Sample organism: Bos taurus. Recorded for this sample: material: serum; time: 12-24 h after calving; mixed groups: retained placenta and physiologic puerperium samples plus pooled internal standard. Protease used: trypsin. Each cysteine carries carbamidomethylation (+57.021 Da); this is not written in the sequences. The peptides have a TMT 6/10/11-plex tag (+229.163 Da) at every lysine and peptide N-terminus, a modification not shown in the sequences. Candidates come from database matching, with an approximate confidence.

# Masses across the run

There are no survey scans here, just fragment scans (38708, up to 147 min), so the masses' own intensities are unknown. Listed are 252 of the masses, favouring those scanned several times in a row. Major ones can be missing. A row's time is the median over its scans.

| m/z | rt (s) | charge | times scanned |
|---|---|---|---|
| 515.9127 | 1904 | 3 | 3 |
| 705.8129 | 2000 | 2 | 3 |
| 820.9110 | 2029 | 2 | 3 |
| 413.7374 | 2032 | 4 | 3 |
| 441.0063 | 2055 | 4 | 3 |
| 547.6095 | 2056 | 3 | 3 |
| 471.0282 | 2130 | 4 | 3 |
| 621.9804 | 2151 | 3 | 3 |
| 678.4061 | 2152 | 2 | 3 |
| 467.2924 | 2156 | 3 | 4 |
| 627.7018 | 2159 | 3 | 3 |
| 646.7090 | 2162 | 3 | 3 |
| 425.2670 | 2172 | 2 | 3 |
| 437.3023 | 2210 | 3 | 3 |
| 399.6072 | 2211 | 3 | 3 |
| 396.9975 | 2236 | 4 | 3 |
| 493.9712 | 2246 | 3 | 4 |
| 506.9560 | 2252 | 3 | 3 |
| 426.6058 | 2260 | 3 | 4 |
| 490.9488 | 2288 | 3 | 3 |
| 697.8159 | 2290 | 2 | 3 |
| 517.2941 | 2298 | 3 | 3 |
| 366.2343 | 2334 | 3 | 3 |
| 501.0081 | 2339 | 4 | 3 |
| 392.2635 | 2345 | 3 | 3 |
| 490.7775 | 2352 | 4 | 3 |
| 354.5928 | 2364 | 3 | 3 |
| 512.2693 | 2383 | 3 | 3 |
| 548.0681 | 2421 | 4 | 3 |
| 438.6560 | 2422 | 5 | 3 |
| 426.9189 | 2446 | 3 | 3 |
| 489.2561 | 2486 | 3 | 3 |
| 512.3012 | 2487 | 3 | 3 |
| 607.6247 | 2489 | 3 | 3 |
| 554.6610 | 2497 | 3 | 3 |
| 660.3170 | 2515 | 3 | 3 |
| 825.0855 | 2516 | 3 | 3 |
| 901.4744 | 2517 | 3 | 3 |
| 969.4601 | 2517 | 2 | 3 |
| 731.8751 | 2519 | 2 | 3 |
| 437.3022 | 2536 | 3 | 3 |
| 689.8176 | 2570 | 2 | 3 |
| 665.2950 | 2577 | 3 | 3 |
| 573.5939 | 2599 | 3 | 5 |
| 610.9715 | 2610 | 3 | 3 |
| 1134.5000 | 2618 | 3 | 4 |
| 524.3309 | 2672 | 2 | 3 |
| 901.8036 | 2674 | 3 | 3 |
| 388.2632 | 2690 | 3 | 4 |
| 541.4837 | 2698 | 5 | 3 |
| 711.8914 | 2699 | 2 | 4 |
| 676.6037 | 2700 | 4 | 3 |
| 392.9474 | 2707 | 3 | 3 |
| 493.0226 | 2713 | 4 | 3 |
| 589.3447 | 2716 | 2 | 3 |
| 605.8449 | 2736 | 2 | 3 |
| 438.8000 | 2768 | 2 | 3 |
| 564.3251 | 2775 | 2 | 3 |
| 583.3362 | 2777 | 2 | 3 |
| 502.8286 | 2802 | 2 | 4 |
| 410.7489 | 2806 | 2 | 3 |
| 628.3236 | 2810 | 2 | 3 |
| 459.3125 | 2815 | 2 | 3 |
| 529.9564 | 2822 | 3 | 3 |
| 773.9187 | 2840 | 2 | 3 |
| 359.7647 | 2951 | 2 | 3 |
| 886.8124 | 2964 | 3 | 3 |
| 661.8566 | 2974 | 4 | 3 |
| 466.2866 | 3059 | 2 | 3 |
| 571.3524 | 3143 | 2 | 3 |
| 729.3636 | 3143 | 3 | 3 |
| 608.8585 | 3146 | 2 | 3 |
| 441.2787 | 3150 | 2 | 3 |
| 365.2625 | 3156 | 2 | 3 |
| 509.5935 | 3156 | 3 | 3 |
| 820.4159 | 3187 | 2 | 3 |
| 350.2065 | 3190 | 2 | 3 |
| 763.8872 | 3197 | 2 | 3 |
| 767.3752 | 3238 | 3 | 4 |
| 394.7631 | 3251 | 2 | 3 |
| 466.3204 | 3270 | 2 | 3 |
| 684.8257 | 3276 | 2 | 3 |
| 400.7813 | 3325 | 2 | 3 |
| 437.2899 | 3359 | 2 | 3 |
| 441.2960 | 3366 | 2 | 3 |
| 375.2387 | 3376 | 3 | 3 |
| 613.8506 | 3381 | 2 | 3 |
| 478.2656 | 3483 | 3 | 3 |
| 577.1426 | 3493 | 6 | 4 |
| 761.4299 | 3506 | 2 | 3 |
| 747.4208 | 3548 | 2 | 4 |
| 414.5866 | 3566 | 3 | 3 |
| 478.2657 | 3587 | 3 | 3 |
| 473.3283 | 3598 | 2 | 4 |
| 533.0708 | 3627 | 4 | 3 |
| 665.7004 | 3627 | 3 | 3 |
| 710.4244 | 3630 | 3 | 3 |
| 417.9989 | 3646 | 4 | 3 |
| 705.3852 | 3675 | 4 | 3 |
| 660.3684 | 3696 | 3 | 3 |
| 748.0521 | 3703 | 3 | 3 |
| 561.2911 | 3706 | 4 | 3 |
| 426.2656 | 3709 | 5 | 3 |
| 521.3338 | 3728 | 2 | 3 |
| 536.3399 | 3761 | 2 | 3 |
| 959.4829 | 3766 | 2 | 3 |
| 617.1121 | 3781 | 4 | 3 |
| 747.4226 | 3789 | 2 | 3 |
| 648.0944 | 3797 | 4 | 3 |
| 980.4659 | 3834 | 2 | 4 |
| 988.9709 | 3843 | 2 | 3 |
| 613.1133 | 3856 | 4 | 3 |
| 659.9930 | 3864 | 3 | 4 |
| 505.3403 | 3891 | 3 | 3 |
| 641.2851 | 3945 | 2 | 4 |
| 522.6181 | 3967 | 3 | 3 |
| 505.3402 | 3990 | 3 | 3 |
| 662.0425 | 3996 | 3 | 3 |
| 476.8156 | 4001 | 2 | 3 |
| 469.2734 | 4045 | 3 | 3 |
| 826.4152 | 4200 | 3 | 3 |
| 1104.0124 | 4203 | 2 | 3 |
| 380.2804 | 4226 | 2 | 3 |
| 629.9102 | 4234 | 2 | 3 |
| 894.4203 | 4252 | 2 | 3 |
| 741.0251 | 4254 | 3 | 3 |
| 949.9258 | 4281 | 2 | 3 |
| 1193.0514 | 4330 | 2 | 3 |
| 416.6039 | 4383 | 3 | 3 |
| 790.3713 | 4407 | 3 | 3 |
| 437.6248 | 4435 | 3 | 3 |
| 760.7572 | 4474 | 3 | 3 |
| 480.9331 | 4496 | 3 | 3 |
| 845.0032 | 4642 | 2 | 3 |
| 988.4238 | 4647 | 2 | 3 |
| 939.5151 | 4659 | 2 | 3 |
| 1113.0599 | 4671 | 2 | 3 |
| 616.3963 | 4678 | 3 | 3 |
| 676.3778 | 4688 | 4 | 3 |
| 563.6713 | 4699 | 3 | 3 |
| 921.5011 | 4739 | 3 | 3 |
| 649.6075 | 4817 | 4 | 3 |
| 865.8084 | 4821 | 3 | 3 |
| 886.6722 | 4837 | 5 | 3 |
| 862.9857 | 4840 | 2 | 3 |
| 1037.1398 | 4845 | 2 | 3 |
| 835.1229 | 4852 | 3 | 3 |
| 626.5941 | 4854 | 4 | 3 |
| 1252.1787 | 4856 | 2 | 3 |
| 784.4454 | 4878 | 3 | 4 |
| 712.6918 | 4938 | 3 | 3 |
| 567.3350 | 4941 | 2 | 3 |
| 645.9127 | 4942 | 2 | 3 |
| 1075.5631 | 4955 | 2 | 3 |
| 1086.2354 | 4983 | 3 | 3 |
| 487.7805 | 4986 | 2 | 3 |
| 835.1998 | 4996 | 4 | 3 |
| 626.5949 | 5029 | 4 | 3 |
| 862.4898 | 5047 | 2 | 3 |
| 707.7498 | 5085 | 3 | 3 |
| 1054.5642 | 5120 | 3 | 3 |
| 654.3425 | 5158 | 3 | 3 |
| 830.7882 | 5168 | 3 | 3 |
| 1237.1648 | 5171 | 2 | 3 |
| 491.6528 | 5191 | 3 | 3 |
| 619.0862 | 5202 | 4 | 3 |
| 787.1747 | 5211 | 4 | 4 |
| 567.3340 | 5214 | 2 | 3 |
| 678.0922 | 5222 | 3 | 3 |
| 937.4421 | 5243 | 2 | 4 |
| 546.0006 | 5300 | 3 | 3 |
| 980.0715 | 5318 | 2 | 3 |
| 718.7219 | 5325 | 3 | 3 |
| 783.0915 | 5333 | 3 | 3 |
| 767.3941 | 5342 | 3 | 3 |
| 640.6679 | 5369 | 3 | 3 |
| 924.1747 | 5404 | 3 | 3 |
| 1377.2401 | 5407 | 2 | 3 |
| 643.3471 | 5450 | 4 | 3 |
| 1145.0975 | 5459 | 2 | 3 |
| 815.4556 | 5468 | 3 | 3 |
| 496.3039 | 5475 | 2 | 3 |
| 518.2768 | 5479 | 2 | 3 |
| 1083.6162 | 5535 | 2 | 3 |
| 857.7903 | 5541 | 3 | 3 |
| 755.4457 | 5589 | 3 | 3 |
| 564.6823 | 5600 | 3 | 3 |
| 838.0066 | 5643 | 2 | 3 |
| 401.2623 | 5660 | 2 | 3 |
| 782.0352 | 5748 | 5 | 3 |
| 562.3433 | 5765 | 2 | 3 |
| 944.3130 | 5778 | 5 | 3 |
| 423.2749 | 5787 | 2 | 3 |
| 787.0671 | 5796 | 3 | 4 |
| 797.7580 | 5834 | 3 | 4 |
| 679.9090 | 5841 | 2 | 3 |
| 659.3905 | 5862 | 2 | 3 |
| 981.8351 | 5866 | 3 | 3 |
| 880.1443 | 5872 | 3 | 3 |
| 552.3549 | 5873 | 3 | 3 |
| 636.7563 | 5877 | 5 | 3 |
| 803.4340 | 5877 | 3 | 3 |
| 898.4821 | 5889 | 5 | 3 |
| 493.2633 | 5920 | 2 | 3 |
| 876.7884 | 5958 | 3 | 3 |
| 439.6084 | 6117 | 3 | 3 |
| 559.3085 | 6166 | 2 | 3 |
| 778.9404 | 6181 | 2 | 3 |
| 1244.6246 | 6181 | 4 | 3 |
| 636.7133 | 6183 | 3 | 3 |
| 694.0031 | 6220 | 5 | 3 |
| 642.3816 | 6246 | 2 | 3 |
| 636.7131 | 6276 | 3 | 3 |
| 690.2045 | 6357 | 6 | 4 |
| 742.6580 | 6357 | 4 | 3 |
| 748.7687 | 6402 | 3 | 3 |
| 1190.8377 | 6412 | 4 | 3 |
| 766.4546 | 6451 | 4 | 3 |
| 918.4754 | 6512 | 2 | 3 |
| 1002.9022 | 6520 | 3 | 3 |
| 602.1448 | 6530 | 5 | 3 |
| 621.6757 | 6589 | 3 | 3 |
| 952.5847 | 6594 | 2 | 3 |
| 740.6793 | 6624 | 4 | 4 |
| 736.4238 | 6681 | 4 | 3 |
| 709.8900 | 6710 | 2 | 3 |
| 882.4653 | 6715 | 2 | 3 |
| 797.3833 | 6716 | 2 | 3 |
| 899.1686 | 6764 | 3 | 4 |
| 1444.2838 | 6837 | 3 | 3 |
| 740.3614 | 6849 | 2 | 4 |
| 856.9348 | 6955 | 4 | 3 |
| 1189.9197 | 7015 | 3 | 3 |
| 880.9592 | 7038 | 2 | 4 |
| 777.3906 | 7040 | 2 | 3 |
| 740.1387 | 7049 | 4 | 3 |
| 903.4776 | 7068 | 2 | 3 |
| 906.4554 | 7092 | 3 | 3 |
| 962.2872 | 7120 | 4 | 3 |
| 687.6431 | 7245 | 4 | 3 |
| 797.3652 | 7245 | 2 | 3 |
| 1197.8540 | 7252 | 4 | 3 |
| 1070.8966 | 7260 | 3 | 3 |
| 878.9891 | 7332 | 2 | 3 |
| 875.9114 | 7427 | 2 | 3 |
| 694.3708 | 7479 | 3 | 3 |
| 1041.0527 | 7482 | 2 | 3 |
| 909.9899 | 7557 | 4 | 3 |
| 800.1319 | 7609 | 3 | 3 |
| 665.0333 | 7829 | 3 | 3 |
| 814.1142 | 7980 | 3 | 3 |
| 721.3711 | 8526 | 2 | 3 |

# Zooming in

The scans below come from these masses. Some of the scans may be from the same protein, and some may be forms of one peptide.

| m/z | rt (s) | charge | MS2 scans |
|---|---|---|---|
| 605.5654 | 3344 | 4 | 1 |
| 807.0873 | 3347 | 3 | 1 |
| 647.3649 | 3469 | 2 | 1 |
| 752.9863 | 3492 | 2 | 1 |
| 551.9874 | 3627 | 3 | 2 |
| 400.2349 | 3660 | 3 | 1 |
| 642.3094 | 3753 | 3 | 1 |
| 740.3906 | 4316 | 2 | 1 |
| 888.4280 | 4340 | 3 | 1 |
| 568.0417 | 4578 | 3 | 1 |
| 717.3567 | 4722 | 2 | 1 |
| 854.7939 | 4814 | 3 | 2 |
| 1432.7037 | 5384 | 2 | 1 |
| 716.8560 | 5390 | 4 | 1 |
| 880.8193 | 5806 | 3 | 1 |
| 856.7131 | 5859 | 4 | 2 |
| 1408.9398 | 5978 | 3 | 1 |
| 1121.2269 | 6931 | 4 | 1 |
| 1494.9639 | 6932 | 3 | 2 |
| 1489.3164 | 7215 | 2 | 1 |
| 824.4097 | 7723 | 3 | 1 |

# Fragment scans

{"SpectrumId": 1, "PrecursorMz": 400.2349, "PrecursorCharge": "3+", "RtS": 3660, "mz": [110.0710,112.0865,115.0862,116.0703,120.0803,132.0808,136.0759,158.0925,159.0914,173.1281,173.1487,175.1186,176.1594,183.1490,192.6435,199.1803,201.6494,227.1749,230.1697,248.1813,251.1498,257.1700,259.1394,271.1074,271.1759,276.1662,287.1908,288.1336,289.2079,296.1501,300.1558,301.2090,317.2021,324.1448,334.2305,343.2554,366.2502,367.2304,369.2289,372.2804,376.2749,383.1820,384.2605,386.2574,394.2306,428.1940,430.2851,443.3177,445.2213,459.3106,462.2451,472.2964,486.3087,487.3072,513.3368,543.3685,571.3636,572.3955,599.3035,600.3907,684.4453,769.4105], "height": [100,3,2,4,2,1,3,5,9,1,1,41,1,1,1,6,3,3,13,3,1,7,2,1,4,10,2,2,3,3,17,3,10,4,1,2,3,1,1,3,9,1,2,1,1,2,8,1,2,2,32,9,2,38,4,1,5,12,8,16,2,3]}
Best hit: SIGLHWTR [0.99]
From: Zinc-alpha-2-glycoprotein (AZGP1, Q3ZCH5)
Interpreted peaks:
  110.0710 immonium H
  112.0865 immonium R-NH3
  158.0925 y1-NH3
  159.0914 immonium W
  175.1186 y1
  230.1697 whole tag
  251.1498 internal LH
  259.1394 y2-NH3
  276.1662 y2
  288.1336 internal WT
  289.2079 a1
  296.1501 internal HW-CO
  300.1558 y4++
  317.2021 b1
  324.1448 internal HW
  369.2289 b5++
  394.2306 precursor-H2O+++
  430.2851 b2
  445.2213 y3-NH3
  459.3106 a3
  462.2451 y3
  487.3072 b3
  572.3955 a4
  599.3035 y4
  600.3907 b4
  769.4105 y6

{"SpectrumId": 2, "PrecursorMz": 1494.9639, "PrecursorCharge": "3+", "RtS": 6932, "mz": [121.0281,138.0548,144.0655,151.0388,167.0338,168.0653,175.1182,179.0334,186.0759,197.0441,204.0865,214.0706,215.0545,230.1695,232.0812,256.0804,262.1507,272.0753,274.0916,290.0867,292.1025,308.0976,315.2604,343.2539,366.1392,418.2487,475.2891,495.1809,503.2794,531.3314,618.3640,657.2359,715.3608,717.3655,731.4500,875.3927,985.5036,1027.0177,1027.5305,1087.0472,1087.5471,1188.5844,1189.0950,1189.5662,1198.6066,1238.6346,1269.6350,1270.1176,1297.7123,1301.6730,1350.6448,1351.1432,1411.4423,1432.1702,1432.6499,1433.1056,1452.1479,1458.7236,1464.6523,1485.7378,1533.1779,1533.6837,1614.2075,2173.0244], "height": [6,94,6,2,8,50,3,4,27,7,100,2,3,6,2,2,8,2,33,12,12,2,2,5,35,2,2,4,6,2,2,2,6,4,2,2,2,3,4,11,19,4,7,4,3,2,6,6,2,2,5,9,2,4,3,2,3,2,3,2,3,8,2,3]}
Best hit: LCPDCPLLAPLN[Glycan:HexNAc4Hex5NeuAc2NeuGc1]DSR isolated at M+1 [0.90]
From: Alpha-2-HS-glycoprotein (AHSG, P12763)
Interpreted peaks:
  138.0548 ox HexNAc fragment
  144.0655 ox HexNAc fragment
  168.0653 ox HexNAc-2H2O
  175.1182 y1
  186.0759 ox HexNAc-H2O
  204.0865 ox HexNAc
  230.1695 whole tag
  262.1507 y2
  274.0916 ox NeuAc-H2O
  290.0867 ox NeuGc-H2O
  292.1025 ox NeuAc
  308.0976 ox NeuGc
  315.2604 a1
  343.2539 b1
  366.1392 ox HexHexNAc
  475.2891 a2
  503.2794 b2
  657.2359 ox HexHexNAcNeuAc
  715.3608 b4
  875.3927 b5
  985.5036 Y0++
  1087.0472 Y1++
  1087.5471 Y1++ isotope
  1188.5844 Y2++
  1189.0950 Y2++ isotope
  1198.6066 b8
  1238.6346 y11-NH3
  1269.6350 b9
  1350.6448 Y4++
  1351.1432 Y4++ isotope

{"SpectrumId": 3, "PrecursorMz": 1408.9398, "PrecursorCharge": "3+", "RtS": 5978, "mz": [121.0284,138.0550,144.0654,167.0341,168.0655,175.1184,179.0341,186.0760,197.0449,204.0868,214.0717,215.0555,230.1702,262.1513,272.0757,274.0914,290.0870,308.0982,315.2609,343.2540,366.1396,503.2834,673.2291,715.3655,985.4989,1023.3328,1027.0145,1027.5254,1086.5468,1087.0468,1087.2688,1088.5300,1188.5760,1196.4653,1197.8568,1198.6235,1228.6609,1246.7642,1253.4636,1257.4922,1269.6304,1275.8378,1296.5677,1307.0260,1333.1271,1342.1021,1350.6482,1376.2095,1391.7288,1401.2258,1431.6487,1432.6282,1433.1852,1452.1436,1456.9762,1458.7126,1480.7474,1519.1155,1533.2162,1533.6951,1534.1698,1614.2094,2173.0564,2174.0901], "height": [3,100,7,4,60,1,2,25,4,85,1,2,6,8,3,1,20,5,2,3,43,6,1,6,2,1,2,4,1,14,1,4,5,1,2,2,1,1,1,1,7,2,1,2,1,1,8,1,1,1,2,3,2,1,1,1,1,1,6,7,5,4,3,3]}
Best hit: LCPDCPLLAPLN[Glycan:HexNAc4Hex7NeuGc1]DSR isolated at M+1 [0.90]
From: Alpha-2-HS-glycoprotein (AHSG, P12763)
Interpreted peaks:
  138.0550 ox HexNAc fragment
  144.0654 ox HexNAc fragment
  168.0655 ox HexNAc-2H2O
  175.1184 y1
  186.0760 ox HexNAc-H2O
  204.0868 ox HexNAc
  230.1702 whole tag
  262.1513 y2
  290.0870 ox NeuGc-H2O
  308.0982 ox NeuGc
  315.2609 a1
  343.2540 b1
  366.1396 ox HexHexNAc
  503.2834 b2
  715.3655 b4
  985.4989 Y0++
  1087.0468 Y1++
  1188.5760 Y2++
  1198.6235 b8
  1350.6482 Y4++
  1431.6487 Y5++
  2173.0564 Y1

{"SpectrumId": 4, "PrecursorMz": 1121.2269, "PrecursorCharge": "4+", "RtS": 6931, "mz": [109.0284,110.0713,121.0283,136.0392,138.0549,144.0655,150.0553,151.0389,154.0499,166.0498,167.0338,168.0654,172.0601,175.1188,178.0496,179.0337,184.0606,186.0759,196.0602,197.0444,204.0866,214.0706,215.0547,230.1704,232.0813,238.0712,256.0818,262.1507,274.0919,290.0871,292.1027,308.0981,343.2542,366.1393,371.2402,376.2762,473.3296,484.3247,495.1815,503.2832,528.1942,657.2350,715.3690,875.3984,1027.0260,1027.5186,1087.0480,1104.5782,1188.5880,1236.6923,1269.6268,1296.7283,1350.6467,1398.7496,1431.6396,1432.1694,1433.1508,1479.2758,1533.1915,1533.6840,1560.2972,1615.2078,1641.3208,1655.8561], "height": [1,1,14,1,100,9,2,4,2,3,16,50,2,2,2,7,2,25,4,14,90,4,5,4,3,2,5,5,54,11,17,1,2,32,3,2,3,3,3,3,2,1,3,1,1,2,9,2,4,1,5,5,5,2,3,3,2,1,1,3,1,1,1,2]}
Best hit: LCPDCPLLAPLN[Glycan:HexNAc4Hex5NeuAc2NeuGc1]DSR [0.90]
From: Alpha-2-HS-glycoprotein (AHSG, P12763)
Interpreted peaks:
  138.0549 ox HexNAc fragment
  144.0655 ox HexNAc fragment
  168.0654 ox HexNAc-2H2O
  175.1188 y1
  186.0759 ox HexNAc-H2O
  204.0866 ox HexNAc
  230.1704 whole tag
  262.1507 y2
  274.0919 ox NeuAc-H2O
  290.0871 ox NeuGc-H2O
  292.1027 ox NeuAc
  308.0981 ox NeuGc
  343.2542 b1
  366.1393 ox HexHexNAc
  503.2832 b2
  528.1942 ox Hex2HexNAc
  657.2350 ox HexHexNAcNeuAc
  715.3690 b4
  875.3984 b5
  1087.0480 Y1++
  1188.5880 Y2++
  1350.6467 Y4++

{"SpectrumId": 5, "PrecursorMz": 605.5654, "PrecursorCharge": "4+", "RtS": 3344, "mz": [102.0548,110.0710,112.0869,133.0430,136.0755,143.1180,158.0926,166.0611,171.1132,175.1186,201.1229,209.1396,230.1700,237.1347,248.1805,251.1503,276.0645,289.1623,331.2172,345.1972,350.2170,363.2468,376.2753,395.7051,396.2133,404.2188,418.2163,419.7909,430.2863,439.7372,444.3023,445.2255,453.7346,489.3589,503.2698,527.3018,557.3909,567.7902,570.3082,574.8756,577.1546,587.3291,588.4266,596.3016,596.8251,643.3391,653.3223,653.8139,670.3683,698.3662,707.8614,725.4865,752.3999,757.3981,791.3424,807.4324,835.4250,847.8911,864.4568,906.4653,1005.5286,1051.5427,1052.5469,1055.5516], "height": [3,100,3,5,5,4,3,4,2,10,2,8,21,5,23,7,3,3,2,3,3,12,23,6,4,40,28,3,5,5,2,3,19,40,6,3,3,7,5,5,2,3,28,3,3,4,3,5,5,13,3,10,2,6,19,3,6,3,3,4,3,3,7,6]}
Best hit: QQTQ[Ammonia-loss]HAVEGDCDIHVLK [0.40]; or Q[Ammonia-loss]QTQHAVEGDCDIHVLK [0.15]; or QQ[Ammonia-loss]TQHAVEGDCDIHVLK [0.15]; or something else [0.30]
Positional isomers that this scan does not fully resolve.
From: Alpha-2-HS-glycoprotein (AHSG, P12763), if the peptide is right
Interpreted peaks for the leading candidate:
  102.0548 immonium E
  110.0710 immonium H
  133.0430 immonium C(cam)
  143.1180 internal AV-CO
  171.1132 internal AV
  209.1396 internal HV-CO
  230.1700 whole tag
  237.1347 internal HV
  251.1503 internal IH
  276.0645 internal DC
  350.2170 internal IHV
  363.2468 y4++
  376.2753 y1
  418.2163 b5++
  419.7909 y5++
  445.2255 b6-NH3++
  453.7346 b6++
  489.3589 y2
  503.2698 b7++
  567.7902 b8++
  570.3082 b3-NH3
  587.3291 b3
  588.4266 y3
  596.3016 b9++
  643.3391 y9++
  653.8139 b10++
  670.3683 a4
  698.3662 b4
  707.8614 y10++
  725.4865 y4
  757.3981 y11++
  791.3424 b12++
  807.4324 a5
  835.4250 b5
  847.8911 b13++
  906.4653 b6
  1005.5286 b7

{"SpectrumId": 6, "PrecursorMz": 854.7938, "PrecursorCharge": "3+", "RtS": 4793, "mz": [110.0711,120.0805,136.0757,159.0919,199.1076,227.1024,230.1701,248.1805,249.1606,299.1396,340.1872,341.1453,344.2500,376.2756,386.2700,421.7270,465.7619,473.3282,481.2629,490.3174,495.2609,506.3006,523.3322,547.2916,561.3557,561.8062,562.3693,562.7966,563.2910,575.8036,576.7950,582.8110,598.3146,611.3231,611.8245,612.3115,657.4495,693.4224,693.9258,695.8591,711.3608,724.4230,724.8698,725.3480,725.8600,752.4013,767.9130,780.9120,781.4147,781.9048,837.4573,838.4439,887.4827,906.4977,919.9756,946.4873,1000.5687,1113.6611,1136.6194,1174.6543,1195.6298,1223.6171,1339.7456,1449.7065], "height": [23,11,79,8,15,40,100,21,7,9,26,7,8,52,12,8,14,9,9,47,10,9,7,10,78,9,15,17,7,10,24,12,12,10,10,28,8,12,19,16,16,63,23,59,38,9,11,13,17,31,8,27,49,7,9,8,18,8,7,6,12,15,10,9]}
Best hit: no peptide assigned

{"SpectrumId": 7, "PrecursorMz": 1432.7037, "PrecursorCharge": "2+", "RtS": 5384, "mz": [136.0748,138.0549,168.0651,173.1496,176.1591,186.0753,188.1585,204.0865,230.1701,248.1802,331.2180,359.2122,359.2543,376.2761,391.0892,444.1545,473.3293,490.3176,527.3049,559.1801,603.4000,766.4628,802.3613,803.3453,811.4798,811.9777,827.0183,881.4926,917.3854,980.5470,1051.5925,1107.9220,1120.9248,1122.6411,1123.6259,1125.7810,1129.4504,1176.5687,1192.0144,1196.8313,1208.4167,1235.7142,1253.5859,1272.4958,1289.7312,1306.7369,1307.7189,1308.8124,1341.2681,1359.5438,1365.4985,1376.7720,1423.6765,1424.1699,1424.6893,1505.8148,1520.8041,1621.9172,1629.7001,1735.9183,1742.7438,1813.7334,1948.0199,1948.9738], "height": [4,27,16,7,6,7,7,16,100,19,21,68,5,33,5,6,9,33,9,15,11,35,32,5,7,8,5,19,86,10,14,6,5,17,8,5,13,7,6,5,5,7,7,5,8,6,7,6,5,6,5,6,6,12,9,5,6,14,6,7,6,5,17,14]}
Best hit: EPACDDPDTEQAALAAVDYINK [0.99]
From: Alpha-2-HS-glycoprotein (AHSG, P12763)
Interpreted peaks:
  136.0748 immonium Y
  230.1701 whole tag
  331.2180 a1
  359.2122 b1
  359.2543 y1-NH3
  376.2761 y1
  391.0892 internal CDD
  444.1545 internal PACD
  490.3176 y2
  527.3049 b3
  559.1801 internal PACDD
  603.4000 y3
  766.4628 y4
  802.3613 b5
  881.4926 y5
  917.3854 b6
  980.5470 y6
  1051.5925 y7
  1122.6411 y8
  1129.4504 b8
  1235.7142 y9
  1253.5859 y21++
  1289.7312 y10-NH3
  1306.7369 y10
  1359.5438 b10
  1423.6765 precursor-H2O++
  1424.1699 precursor-NH3++
  1629.7001 b13
  1735.9183 y14
  1742.7438 b14
  1948.0199 y16

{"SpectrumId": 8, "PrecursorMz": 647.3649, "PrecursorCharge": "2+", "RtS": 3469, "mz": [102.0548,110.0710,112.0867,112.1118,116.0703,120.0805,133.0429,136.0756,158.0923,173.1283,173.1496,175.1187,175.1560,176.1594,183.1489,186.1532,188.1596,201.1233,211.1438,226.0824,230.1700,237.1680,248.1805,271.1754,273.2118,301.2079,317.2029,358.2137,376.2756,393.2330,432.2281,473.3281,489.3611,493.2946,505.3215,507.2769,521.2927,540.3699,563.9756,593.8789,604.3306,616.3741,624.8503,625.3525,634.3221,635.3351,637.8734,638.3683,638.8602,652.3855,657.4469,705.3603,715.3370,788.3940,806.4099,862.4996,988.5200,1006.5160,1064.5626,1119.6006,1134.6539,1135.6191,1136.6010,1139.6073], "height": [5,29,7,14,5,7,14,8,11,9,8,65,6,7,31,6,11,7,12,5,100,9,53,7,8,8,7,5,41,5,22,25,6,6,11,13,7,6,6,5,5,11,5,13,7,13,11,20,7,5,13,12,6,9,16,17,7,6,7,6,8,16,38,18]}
Best hit: SDTTATLSIR [0.75]; or something else [0.25]
Interpreted peaks:
  112.0867 immonium R-NH3
  158.0923 y1-NH3
  175.1187 y1
  230.1700 whole tag
  271.1754 y2-NH3
  317.2029 b1
  358.2137 y3-NH3
  432.2281 b2
  634.3221 b4
  638.8602 precursor-NH3++
  705.3603 b5
  788.3940 b6-H2O
  806.4099 b6
  862.4996 y8
  988.5200 b8-H2O
  1006.5160 b8
  1119.6006 b9

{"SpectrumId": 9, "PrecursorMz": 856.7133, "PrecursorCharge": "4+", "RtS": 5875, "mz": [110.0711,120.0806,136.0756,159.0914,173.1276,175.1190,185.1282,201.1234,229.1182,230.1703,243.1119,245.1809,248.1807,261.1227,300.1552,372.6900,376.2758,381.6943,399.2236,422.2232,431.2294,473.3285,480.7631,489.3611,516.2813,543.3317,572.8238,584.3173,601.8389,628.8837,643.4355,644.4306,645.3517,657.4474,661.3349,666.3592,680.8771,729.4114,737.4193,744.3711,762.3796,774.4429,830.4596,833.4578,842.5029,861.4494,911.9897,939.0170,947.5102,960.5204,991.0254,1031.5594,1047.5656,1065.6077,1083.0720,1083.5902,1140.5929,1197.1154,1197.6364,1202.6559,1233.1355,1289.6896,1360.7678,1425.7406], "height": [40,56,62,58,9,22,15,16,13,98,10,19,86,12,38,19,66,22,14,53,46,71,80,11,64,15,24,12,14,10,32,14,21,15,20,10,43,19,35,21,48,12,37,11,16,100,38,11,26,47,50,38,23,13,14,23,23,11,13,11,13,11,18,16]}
Best hit: ALEWLGSVDTSGSTGYN[Deamidated]PGLESRLIITK [0.45]; or ALEWLGSVDTSGSTGYNPGLESRLIITK isolated at M+1 [0.05]; or something else [0.50]
Either deamidation, or the instrument picked a heavier isotope.
From: Ig heavy chain variable region (A0A6B9SEZ9), if the peptide is right
Interpreted peaks for the leading candidate:
  136.0756 immonium Y
  159.0914 immonium W
  230.1703 whole tag
  376.2758 y1
  543.3317 b3
  729.4114 b4
  842.5029 b5
  861.4494 y23+++

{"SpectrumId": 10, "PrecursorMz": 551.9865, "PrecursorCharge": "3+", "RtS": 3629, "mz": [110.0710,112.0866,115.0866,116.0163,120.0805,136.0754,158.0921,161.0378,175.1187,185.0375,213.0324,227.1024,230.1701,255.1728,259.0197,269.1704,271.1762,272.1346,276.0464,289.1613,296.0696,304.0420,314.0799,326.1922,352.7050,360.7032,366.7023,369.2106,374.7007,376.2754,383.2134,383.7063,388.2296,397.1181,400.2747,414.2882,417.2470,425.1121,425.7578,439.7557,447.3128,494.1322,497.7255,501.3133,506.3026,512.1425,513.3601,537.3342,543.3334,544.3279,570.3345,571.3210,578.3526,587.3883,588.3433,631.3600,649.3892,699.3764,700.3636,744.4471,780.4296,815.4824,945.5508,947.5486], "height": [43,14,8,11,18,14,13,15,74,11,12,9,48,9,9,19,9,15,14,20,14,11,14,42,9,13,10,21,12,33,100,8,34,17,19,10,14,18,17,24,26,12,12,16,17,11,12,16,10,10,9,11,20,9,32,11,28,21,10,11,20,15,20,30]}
Best hit: SPAQQPGPEKR isolated at M+1 [0.20]; or VARPGAERAGRER [0.05]; or something else [0.75]
The fragments do not clearly separate these candidates.
From: Protein piccolo (PCLO, F1N415), if the peptide is right
Interpreted peaks for the leading candidate:
  112.0866 immonium R-NH3
  158.0921 y1-NH3
  175.1187 y1
  230.1701 whole tag
  815.4824 y5

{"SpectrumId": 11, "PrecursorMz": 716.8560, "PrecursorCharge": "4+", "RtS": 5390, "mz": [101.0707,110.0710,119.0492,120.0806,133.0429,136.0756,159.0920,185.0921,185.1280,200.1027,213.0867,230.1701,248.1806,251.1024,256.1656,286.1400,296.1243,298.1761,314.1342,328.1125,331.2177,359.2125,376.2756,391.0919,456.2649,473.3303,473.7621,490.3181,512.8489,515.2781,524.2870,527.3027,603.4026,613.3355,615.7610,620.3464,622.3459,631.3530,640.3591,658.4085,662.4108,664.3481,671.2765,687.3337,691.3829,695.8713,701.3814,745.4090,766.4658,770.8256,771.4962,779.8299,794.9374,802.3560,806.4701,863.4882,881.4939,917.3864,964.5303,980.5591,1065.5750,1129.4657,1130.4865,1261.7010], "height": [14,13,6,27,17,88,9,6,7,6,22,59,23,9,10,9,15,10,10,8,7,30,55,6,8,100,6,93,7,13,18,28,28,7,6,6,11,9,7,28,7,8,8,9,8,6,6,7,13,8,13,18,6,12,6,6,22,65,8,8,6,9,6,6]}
Same neutral mass as scan 7, at another charge and at about the same time. The peaks in common include that scan's b6, b8, y1, y2, y3, y4, y5 and y6.
Best hit: EPACDDPDTEQAALAAVDYINK [0.99]
From: Alpha-2-HS-glycoprotein (AHSG, P12763)
Interpreted peaks:
  101.0707 immonium Q
  133.0429 immonium C(cam)
  136.0756 immonium Y
  185.0921 internal DP-CO
  185.1280 internal AL
  200.1027 internal QA
  213.0867 internal DP
  230.1701 whole tag
  256.1656 internal AAL
  286.1400 internal AVD
  296.1243 internal PDT-H2O
  314.1342 internal PDT
  328.1125 internal DDP
  331.2177 a1
  359.2125 b1
  376.2756 y1
  391.0919 internal CDD
  456.2649 b2
  490.3181 y2
  527.3027 b3
  603.4026 y3
  687.3337 b4
  766.4658 y4
  802.3560 b5
  863.4882 y5-H2O
  881.4939 y5
  917.3864 b6
  980.5591 y6
  1129.4657 b8

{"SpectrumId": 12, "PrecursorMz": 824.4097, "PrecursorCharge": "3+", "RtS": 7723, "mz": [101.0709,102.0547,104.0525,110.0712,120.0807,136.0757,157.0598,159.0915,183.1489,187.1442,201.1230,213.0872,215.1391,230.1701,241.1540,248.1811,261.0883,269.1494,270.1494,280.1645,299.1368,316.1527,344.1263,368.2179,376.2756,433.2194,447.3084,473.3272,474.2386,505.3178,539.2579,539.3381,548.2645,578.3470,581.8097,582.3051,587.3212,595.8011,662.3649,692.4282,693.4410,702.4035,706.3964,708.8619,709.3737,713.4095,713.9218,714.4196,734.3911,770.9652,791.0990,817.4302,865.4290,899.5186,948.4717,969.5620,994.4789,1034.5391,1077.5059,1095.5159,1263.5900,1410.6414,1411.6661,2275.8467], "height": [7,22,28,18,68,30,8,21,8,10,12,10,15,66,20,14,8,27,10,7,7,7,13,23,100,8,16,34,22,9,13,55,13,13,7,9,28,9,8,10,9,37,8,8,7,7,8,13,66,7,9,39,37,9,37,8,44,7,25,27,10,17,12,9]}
Best hit: EDIFMETLSDIMDYYK [0.99]
From: Zinc-alpha-2-glycoprotein (AZGP1, Q3ZCH5)
Interpreted peaks:
  102.0547 immonium E
  104.0525 immonium M
  120.0807 immonium F
  136.0757 immonium Y
  187.1442 internal TL-CO
  201.1230 internal LS
  215.1391 internal TL
  230.1701 whole tag
  261.0883 internal ME
  376.2756 y1
  474.2386 b2
  539.3381 y2
  587.3212 b3
  702.4035 y3
  706.3964 a4
  734.3911 b4
  817.4302 y4
  865.4290 b5
  948.4717 y5
  994.4789 b6
  1077.5059 b7-H2O
  1095.5159 b7
  1263.5900 y8
  1410.6414 b10

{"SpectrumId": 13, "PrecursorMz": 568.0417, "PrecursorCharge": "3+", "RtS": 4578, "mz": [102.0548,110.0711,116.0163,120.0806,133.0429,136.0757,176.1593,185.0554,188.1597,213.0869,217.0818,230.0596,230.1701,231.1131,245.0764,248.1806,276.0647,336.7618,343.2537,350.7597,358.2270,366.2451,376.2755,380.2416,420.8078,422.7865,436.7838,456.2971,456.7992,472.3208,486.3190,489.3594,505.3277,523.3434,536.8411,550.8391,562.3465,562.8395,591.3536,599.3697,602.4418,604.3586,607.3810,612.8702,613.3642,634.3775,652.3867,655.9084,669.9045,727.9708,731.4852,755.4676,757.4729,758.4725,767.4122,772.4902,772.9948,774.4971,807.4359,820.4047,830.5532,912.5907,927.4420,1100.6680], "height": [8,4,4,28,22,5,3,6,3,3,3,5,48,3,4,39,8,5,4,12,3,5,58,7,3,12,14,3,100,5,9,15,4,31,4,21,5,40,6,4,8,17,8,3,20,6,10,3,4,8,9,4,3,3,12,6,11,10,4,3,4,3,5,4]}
Best hit: VDAKVEIIK [0.99]
From: Protein piccolo (PCLO, F1N415)
Interpreted peaks:
  102.0548 immonium E
  230.1701 whole tag
  366.2451 y4++
  376.2755 y1
  436.7838 b4++
  486.3190 b5++
  489.3594 y2
  550.8391 b6++
  602.4418 y3
  607.3810 b7++
  731.4852 y4
  830.5532 y5
  1100.6680 b6

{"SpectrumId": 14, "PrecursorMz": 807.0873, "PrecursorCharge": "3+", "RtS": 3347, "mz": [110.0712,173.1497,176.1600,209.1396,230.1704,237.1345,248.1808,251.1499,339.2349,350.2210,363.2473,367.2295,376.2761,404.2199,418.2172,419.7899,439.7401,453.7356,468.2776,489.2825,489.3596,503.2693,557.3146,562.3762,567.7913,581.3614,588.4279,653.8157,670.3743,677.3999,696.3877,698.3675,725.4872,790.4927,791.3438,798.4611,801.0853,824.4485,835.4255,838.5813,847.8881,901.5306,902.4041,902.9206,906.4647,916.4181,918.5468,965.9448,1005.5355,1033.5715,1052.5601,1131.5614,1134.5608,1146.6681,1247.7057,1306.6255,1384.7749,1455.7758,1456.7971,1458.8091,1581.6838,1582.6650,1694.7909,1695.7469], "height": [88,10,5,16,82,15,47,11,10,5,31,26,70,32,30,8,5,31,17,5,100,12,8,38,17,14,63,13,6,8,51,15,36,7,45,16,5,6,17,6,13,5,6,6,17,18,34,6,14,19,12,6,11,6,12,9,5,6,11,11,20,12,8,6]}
Best hit: QQTQ[Ammonia-loss]HAVEGDCDIHVLK [0.35]; or Q[Ammonia-loss]QTQHAVEGDCDIHVLK [0.20]; or QQ[Ammonia-loss]TQHAVEGDCDIHVLK [0.20]; or something else [0.25]
Positional isomers that this scan does not fully resolve.
From: Alpha-2-HS-glycoprotein (AHSG, P12763), if the peptide is right
Interpreted peaks for the leading candidate:
  110.0712 immonium H
  209.1396 internal HV-CO
  230.1704 whole tag
  237.1345 internal HV
  251.1499 internal IH
  350.2210 internal IHV
  363.2473 y4++
  376.2761 y1
  418.2172 b5++
  419.7899 y5++
  453.7356 b6++
  468.2776 b2-H2O
  489.3596 y2
  503.2693 b7++
  557.3146 y7++
  567.7913 b8++
  588.4279 y3
  653.8157 b10++
  670.3743 a4
  698.3675 b4
  725.4872 y4
  791.3438 b12++
  801.0853 precursor-H2O+++
  835.4255 b5
  847.8881 b13++
  906.4647 b6
  916.4181 b14++
  965.9448 b15++
  1005.5355 b7
  1306.6255 b10
  1581.6838 b12

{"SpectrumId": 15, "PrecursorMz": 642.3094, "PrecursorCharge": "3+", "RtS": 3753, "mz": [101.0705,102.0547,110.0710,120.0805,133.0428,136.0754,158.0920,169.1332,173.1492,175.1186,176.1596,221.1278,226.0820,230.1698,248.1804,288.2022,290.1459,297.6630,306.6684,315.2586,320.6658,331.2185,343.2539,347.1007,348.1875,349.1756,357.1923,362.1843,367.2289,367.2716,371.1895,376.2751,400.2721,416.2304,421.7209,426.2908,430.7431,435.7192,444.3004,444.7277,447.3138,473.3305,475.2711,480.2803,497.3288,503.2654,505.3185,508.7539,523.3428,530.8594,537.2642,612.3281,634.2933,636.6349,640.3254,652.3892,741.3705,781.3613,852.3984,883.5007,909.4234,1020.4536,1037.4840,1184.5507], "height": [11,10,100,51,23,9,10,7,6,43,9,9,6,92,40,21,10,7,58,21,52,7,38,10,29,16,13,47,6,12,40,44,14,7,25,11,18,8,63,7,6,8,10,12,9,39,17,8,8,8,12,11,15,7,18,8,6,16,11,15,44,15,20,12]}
Best hit: EGSHTFQGAFGCELR [0.99]
From: Zinc-alpha-2-glycoprotein (AZGP1, Q3ZCH5)
Interpreted peaks:
  101.0705 immonium Q
  102.0547 immonium E
  110.0710 immonium H
  120.0805 immonium F
  133.0428 immonium C(cam)
  158.0920 y1-NH3
  175.1186 y1
  230.1698 whole tag
  288.2022 y2
  320.6658 b4++
  331.2185 a1
  347.1007 internal GCE
  362.1843 b5-H2O++
  371.1895 b5++
  416.2304 b2
  435.7192 b6-H2O++
  444.7277 b6++
  475.2711 a3
  503.2654 b3
  508.7539 b7++
  537.2642 b8++
  612.3281 a4
  634.2933 y5
  636.6349 precursor-NH3+++
  640.3254 b4
  741.3705 b5
  781.3613 y6
  852.3984 y7
  909.4234 y8
  1020.4536 y9-NH3
  1037.4840 y9
  1184.5507 y10

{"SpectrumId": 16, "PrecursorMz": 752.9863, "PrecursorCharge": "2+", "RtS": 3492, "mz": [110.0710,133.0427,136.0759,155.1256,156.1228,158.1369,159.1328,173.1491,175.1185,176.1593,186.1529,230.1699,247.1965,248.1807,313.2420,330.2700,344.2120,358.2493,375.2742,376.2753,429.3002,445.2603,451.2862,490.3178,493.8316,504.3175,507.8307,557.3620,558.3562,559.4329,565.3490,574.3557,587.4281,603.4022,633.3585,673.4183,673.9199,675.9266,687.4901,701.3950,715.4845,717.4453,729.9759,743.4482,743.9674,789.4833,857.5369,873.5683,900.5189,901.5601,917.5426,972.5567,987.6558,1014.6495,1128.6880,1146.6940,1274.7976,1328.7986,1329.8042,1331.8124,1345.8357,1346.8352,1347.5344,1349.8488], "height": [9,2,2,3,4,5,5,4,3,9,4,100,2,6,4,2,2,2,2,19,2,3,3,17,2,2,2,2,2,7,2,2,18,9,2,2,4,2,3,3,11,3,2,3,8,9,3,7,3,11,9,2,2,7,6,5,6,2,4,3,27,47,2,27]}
Best hit: unidentified

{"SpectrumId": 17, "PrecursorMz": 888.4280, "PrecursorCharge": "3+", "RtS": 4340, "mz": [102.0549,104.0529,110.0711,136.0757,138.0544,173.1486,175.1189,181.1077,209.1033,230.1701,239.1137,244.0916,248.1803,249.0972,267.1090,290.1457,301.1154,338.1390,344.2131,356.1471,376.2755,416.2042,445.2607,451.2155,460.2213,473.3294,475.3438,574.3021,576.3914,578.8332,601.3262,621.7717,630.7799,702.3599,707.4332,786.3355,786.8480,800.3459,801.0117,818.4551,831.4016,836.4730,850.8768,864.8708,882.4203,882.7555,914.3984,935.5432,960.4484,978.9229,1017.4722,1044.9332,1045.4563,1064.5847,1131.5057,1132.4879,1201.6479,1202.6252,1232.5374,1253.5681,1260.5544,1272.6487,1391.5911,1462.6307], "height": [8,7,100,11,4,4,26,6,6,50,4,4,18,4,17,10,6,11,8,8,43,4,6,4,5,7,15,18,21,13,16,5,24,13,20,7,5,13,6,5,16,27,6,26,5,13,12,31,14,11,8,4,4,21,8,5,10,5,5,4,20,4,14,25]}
Best hit: NTEQEEGNEMAHEVEMTVK [0.99]
From: Coagulation factor X (F10, P00743)
Interpreted peaks:
  102.0549 immonium E
  104.0529 immonium M
  110.0711 immonium H
  181.1077 internal AH-CO
  209.1033 internal AH
  230.1701 whole tag
  239.1137 internal HE-CO
  244.0916 internal NE
  249.0972 internal HE-H2O
  267.1090 internal HE
  301.1154 internal EGN
  344.2131 b1
  376.2755 y1
  445.2607 b2
  475.3438 y2
  574.3021 b3
  576.3914 y3
  601.3262 y8++
  702.3599 b4
  707.4332 y4
  800.3459 b12++
  818.4551 y5-H2O
  831.4016 b5
  836.4730 y5
  864.8708 b13++
  882.4203 precursor-H2O+++
  882.7555 precursor-NH3+++
  914.3984 b14++
  935.5432 y6
  960.4484 b6
  978.9229 b15++
  1017.4722 b7
  1064.5847 y7
  1131.5057 b8
  1201.6479 y8
  1260.5544 b9
  1391.5911 b10
  1462.6307 b11

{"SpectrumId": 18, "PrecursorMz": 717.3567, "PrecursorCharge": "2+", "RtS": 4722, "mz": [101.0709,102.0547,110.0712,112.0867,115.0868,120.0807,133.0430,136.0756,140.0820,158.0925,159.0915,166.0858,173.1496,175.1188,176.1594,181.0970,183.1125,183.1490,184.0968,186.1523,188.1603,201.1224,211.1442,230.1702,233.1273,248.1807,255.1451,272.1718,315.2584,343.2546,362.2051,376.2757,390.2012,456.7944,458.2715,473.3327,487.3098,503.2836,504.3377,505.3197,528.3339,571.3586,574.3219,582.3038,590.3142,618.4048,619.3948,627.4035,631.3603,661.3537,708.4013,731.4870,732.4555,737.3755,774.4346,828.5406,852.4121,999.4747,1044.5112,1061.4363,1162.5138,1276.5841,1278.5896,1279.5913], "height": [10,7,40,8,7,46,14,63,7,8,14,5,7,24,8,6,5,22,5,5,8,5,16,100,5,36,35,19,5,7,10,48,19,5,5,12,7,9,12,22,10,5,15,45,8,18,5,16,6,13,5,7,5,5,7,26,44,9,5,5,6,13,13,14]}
Best hit: CLAYDFYPR [0.99]
From: Zinc-alpha-2-glycoprotein (AZGP1, Q3ZCH5)
Interpreted peaks:
  112.0867 immonium R-NH3
  120.0807 immonium F
  133.0430 immonium C(cam)
  136.0756 immonium Y
  158.0925 y1-NH3
  175.1188 y1
  230.1702 whole tag
  255.1451 y2-NH3
  272.1718 y2
  362.2051 a1
  390.2012 b1
  503.2836 b2
  574.3219 b3
  582.3038 y4
  852.4121 b5
  999.4747 b6
  1044.5112 y8

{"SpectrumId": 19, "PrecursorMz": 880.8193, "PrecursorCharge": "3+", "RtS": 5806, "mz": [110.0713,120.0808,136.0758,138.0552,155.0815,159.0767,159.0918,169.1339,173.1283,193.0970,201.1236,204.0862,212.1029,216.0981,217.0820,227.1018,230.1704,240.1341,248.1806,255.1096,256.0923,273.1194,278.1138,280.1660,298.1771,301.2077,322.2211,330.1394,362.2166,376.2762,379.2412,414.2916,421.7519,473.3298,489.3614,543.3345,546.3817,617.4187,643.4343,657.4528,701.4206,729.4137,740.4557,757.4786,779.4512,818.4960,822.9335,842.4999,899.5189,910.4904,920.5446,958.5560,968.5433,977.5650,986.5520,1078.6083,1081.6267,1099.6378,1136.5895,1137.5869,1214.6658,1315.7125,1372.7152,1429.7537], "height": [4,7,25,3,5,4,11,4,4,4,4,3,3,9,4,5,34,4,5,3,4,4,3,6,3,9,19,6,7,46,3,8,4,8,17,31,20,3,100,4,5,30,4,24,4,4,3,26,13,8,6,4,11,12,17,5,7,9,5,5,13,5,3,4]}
Best hit: ALEWLGSTWSFGSAFNPALK [0.90]
From: Ig heavy chain variable region (A0A6B9SDP2)
Interpreted peaks:
  120.0808 immonium F
  159.0918 immonium W
  216.0981 internal GSA
  230.1704 whole tag
  301.2077 b1
  376.2762 y1
  414.2916 b2
  489.3614 y2
  543.3345 b3
  657.4528 y4
  701.4206 a4
  729.4137 b4
  842.4999 b5
  899.5189 b6
  958.5560 a7
  968.5433 b7-H2O
  986.5520 b7

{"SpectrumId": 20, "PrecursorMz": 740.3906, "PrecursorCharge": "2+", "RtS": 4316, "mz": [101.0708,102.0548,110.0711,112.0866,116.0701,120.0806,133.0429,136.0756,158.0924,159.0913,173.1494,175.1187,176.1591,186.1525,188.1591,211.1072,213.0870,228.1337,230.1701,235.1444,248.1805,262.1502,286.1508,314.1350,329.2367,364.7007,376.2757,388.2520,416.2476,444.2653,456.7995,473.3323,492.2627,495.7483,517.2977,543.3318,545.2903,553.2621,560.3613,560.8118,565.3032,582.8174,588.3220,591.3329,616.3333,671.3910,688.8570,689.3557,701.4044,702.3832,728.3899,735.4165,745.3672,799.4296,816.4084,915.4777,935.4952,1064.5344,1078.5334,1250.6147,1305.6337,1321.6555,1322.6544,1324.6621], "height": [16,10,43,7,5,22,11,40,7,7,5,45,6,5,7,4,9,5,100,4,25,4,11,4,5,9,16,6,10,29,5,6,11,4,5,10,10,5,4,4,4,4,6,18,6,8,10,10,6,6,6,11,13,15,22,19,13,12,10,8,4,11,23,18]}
Best hit: WEAEAVYVQR [0.99]
From: Zinc-alpha-2-glycoprotein (AZGP1, Q3ZCH5)
Interpreted peaks:
  101.0708 immonium Q
  102.0548 immonium E
  112.0866 immonium R-NH3
  136.0756 immonium Y
  158.0924 y1-NH3
  159.0913 immonium W
  175.1187 y1
  230.1701 whole tag
  286.1508 y2-NH3
  388.2520 a1
  416.2476 b1
  517.2977 a2
  545.2903 b2
  565.3032 y4
  616.3333 b3
  735.4165 y6
  745.3672 b4
  816.4084 b5
  915.4777 b6
  935.4952 y8
  1064.5344 y9
  1078.5334 b7

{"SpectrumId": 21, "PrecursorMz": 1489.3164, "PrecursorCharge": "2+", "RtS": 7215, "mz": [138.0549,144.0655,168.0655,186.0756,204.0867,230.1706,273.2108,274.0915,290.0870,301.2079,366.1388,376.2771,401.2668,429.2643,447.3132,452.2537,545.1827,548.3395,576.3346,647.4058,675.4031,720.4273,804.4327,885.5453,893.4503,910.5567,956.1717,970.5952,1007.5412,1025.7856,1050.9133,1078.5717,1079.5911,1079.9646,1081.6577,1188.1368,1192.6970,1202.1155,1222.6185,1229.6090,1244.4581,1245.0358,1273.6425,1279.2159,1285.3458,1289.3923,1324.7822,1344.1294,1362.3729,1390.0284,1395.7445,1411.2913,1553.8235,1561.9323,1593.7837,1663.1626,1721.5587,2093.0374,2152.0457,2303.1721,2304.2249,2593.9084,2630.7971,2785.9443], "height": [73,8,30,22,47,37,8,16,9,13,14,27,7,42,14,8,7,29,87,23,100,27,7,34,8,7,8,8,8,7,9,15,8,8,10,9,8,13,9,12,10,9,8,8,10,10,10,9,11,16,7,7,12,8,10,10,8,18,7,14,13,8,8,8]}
Best hit: AQFVPLPVSVSVEFAVAATDCIAK [0.90]
From: Alpha-2-HS-glycoprotein (AHSG, P12763)
Interpreted peaks:
  230.1706 whole tag
  273.2108 a1
  301.2079 b1
  376.2771 y1
  401.2668 a2
  429.2643 b2
  447.3132 y2
  548.3395 a3
  576.3346 b3
  647.4058 a4
  675.4031 b4
  720.4273 y4
  885.5453 b6
  1007.5412 y7
  1078.5717 y8
  1081.6577 b8
  1395.7445 y11

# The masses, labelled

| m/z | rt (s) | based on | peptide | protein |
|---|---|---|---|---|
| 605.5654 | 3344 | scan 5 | QQTQ[Ammonia-loss]HAVEGDCDIHVLK (only a guess) | AHSG, if the peptide is right |
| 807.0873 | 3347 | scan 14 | QQTQ[Ammonia-loss]HAVEGDCDIHVLK (only a guess) | AHSG, if the peptide is right |
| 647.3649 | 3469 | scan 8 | SDTTATLSIR (uncertain) | - |
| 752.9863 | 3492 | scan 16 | unlabelled | - |
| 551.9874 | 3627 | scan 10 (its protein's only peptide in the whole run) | SPAQQPGPEKR isolated at M+1 (only a guess) | PCLO, if the peptide is right (rests on one peptide) |
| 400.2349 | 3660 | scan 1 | SIGLHWTR | AZGP1 |
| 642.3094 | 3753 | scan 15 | EGSHTFQGAFGCELR | AZGP1 |
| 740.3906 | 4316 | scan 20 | WEAEAVYVQR | AZGP1 |
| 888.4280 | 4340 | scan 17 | NTEQEEGNEMAHEVEMTVK | F10 |
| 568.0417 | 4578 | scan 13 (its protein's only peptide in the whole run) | VDAKVEIIK | PCLO (rests on one peptide) |
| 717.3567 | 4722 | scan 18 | CLAYDFYPR | AZGP1 |
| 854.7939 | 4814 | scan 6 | unlabelled | - |
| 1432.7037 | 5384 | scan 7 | EPACDDPDTEQAALAAVDYINK | AHSG |
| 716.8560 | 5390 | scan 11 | EPACDDPDTEQAALAAVDYINK | AHSG |
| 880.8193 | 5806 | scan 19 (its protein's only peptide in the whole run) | ALEWLGSTWSFGSAFNPALK | Ig heavy chain variable region (A0A6B9SDP2) (rests on one peptide) |
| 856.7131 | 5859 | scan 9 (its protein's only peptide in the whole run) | ALEWLGSVDTSGSTGYN[Deamidated]PGLESRLIITK (only a guess) | Ig heavy chain variable region (A0A6B9SEZ9), if the peptide is right (rests on one peptide) |
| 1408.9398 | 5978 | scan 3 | LCPDCPLLAPLN[Glycan:HexNAc4Hex7NeuGc1]DSR isolated at M+1 | AHSG |
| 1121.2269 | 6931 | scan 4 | LCPDCPLLAPLN[Glycan:HexNAc4Hex5NeuAc2NeuGc1]DSR | AHSG |
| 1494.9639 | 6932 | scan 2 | LCPDCPLLAPLN[Glycan:HexNAc4Hex5NeuAc2NeuGc1]DSR isolated at M+1 | AHSG |
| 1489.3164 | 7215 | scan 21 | AQFVPLPVSVSVEFAVAATDCIAK | AHSG |
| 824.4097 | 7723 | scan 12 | EDIFMETLSDIMDYYK | AZGP1 |

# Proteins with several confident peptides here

- Scans 1, 12, 15, 18 and 20: 5 peptides of Zinc-alpha-2-glycoprotein (AZGP1, Q3ZCH5). These scans cover residues 91-106, 109-123, 165-174 and 222-238 of its 299 residues.
- Scans 2, 3, 4, 7, 11 and 21: 3 peptides of Alpha-2-HS-glycoprotein (AHSG, P12763). These scans cover residues 29-50, 145-159 and 188-211 of its 359 residues. Scans 5 and 14 may belong here too.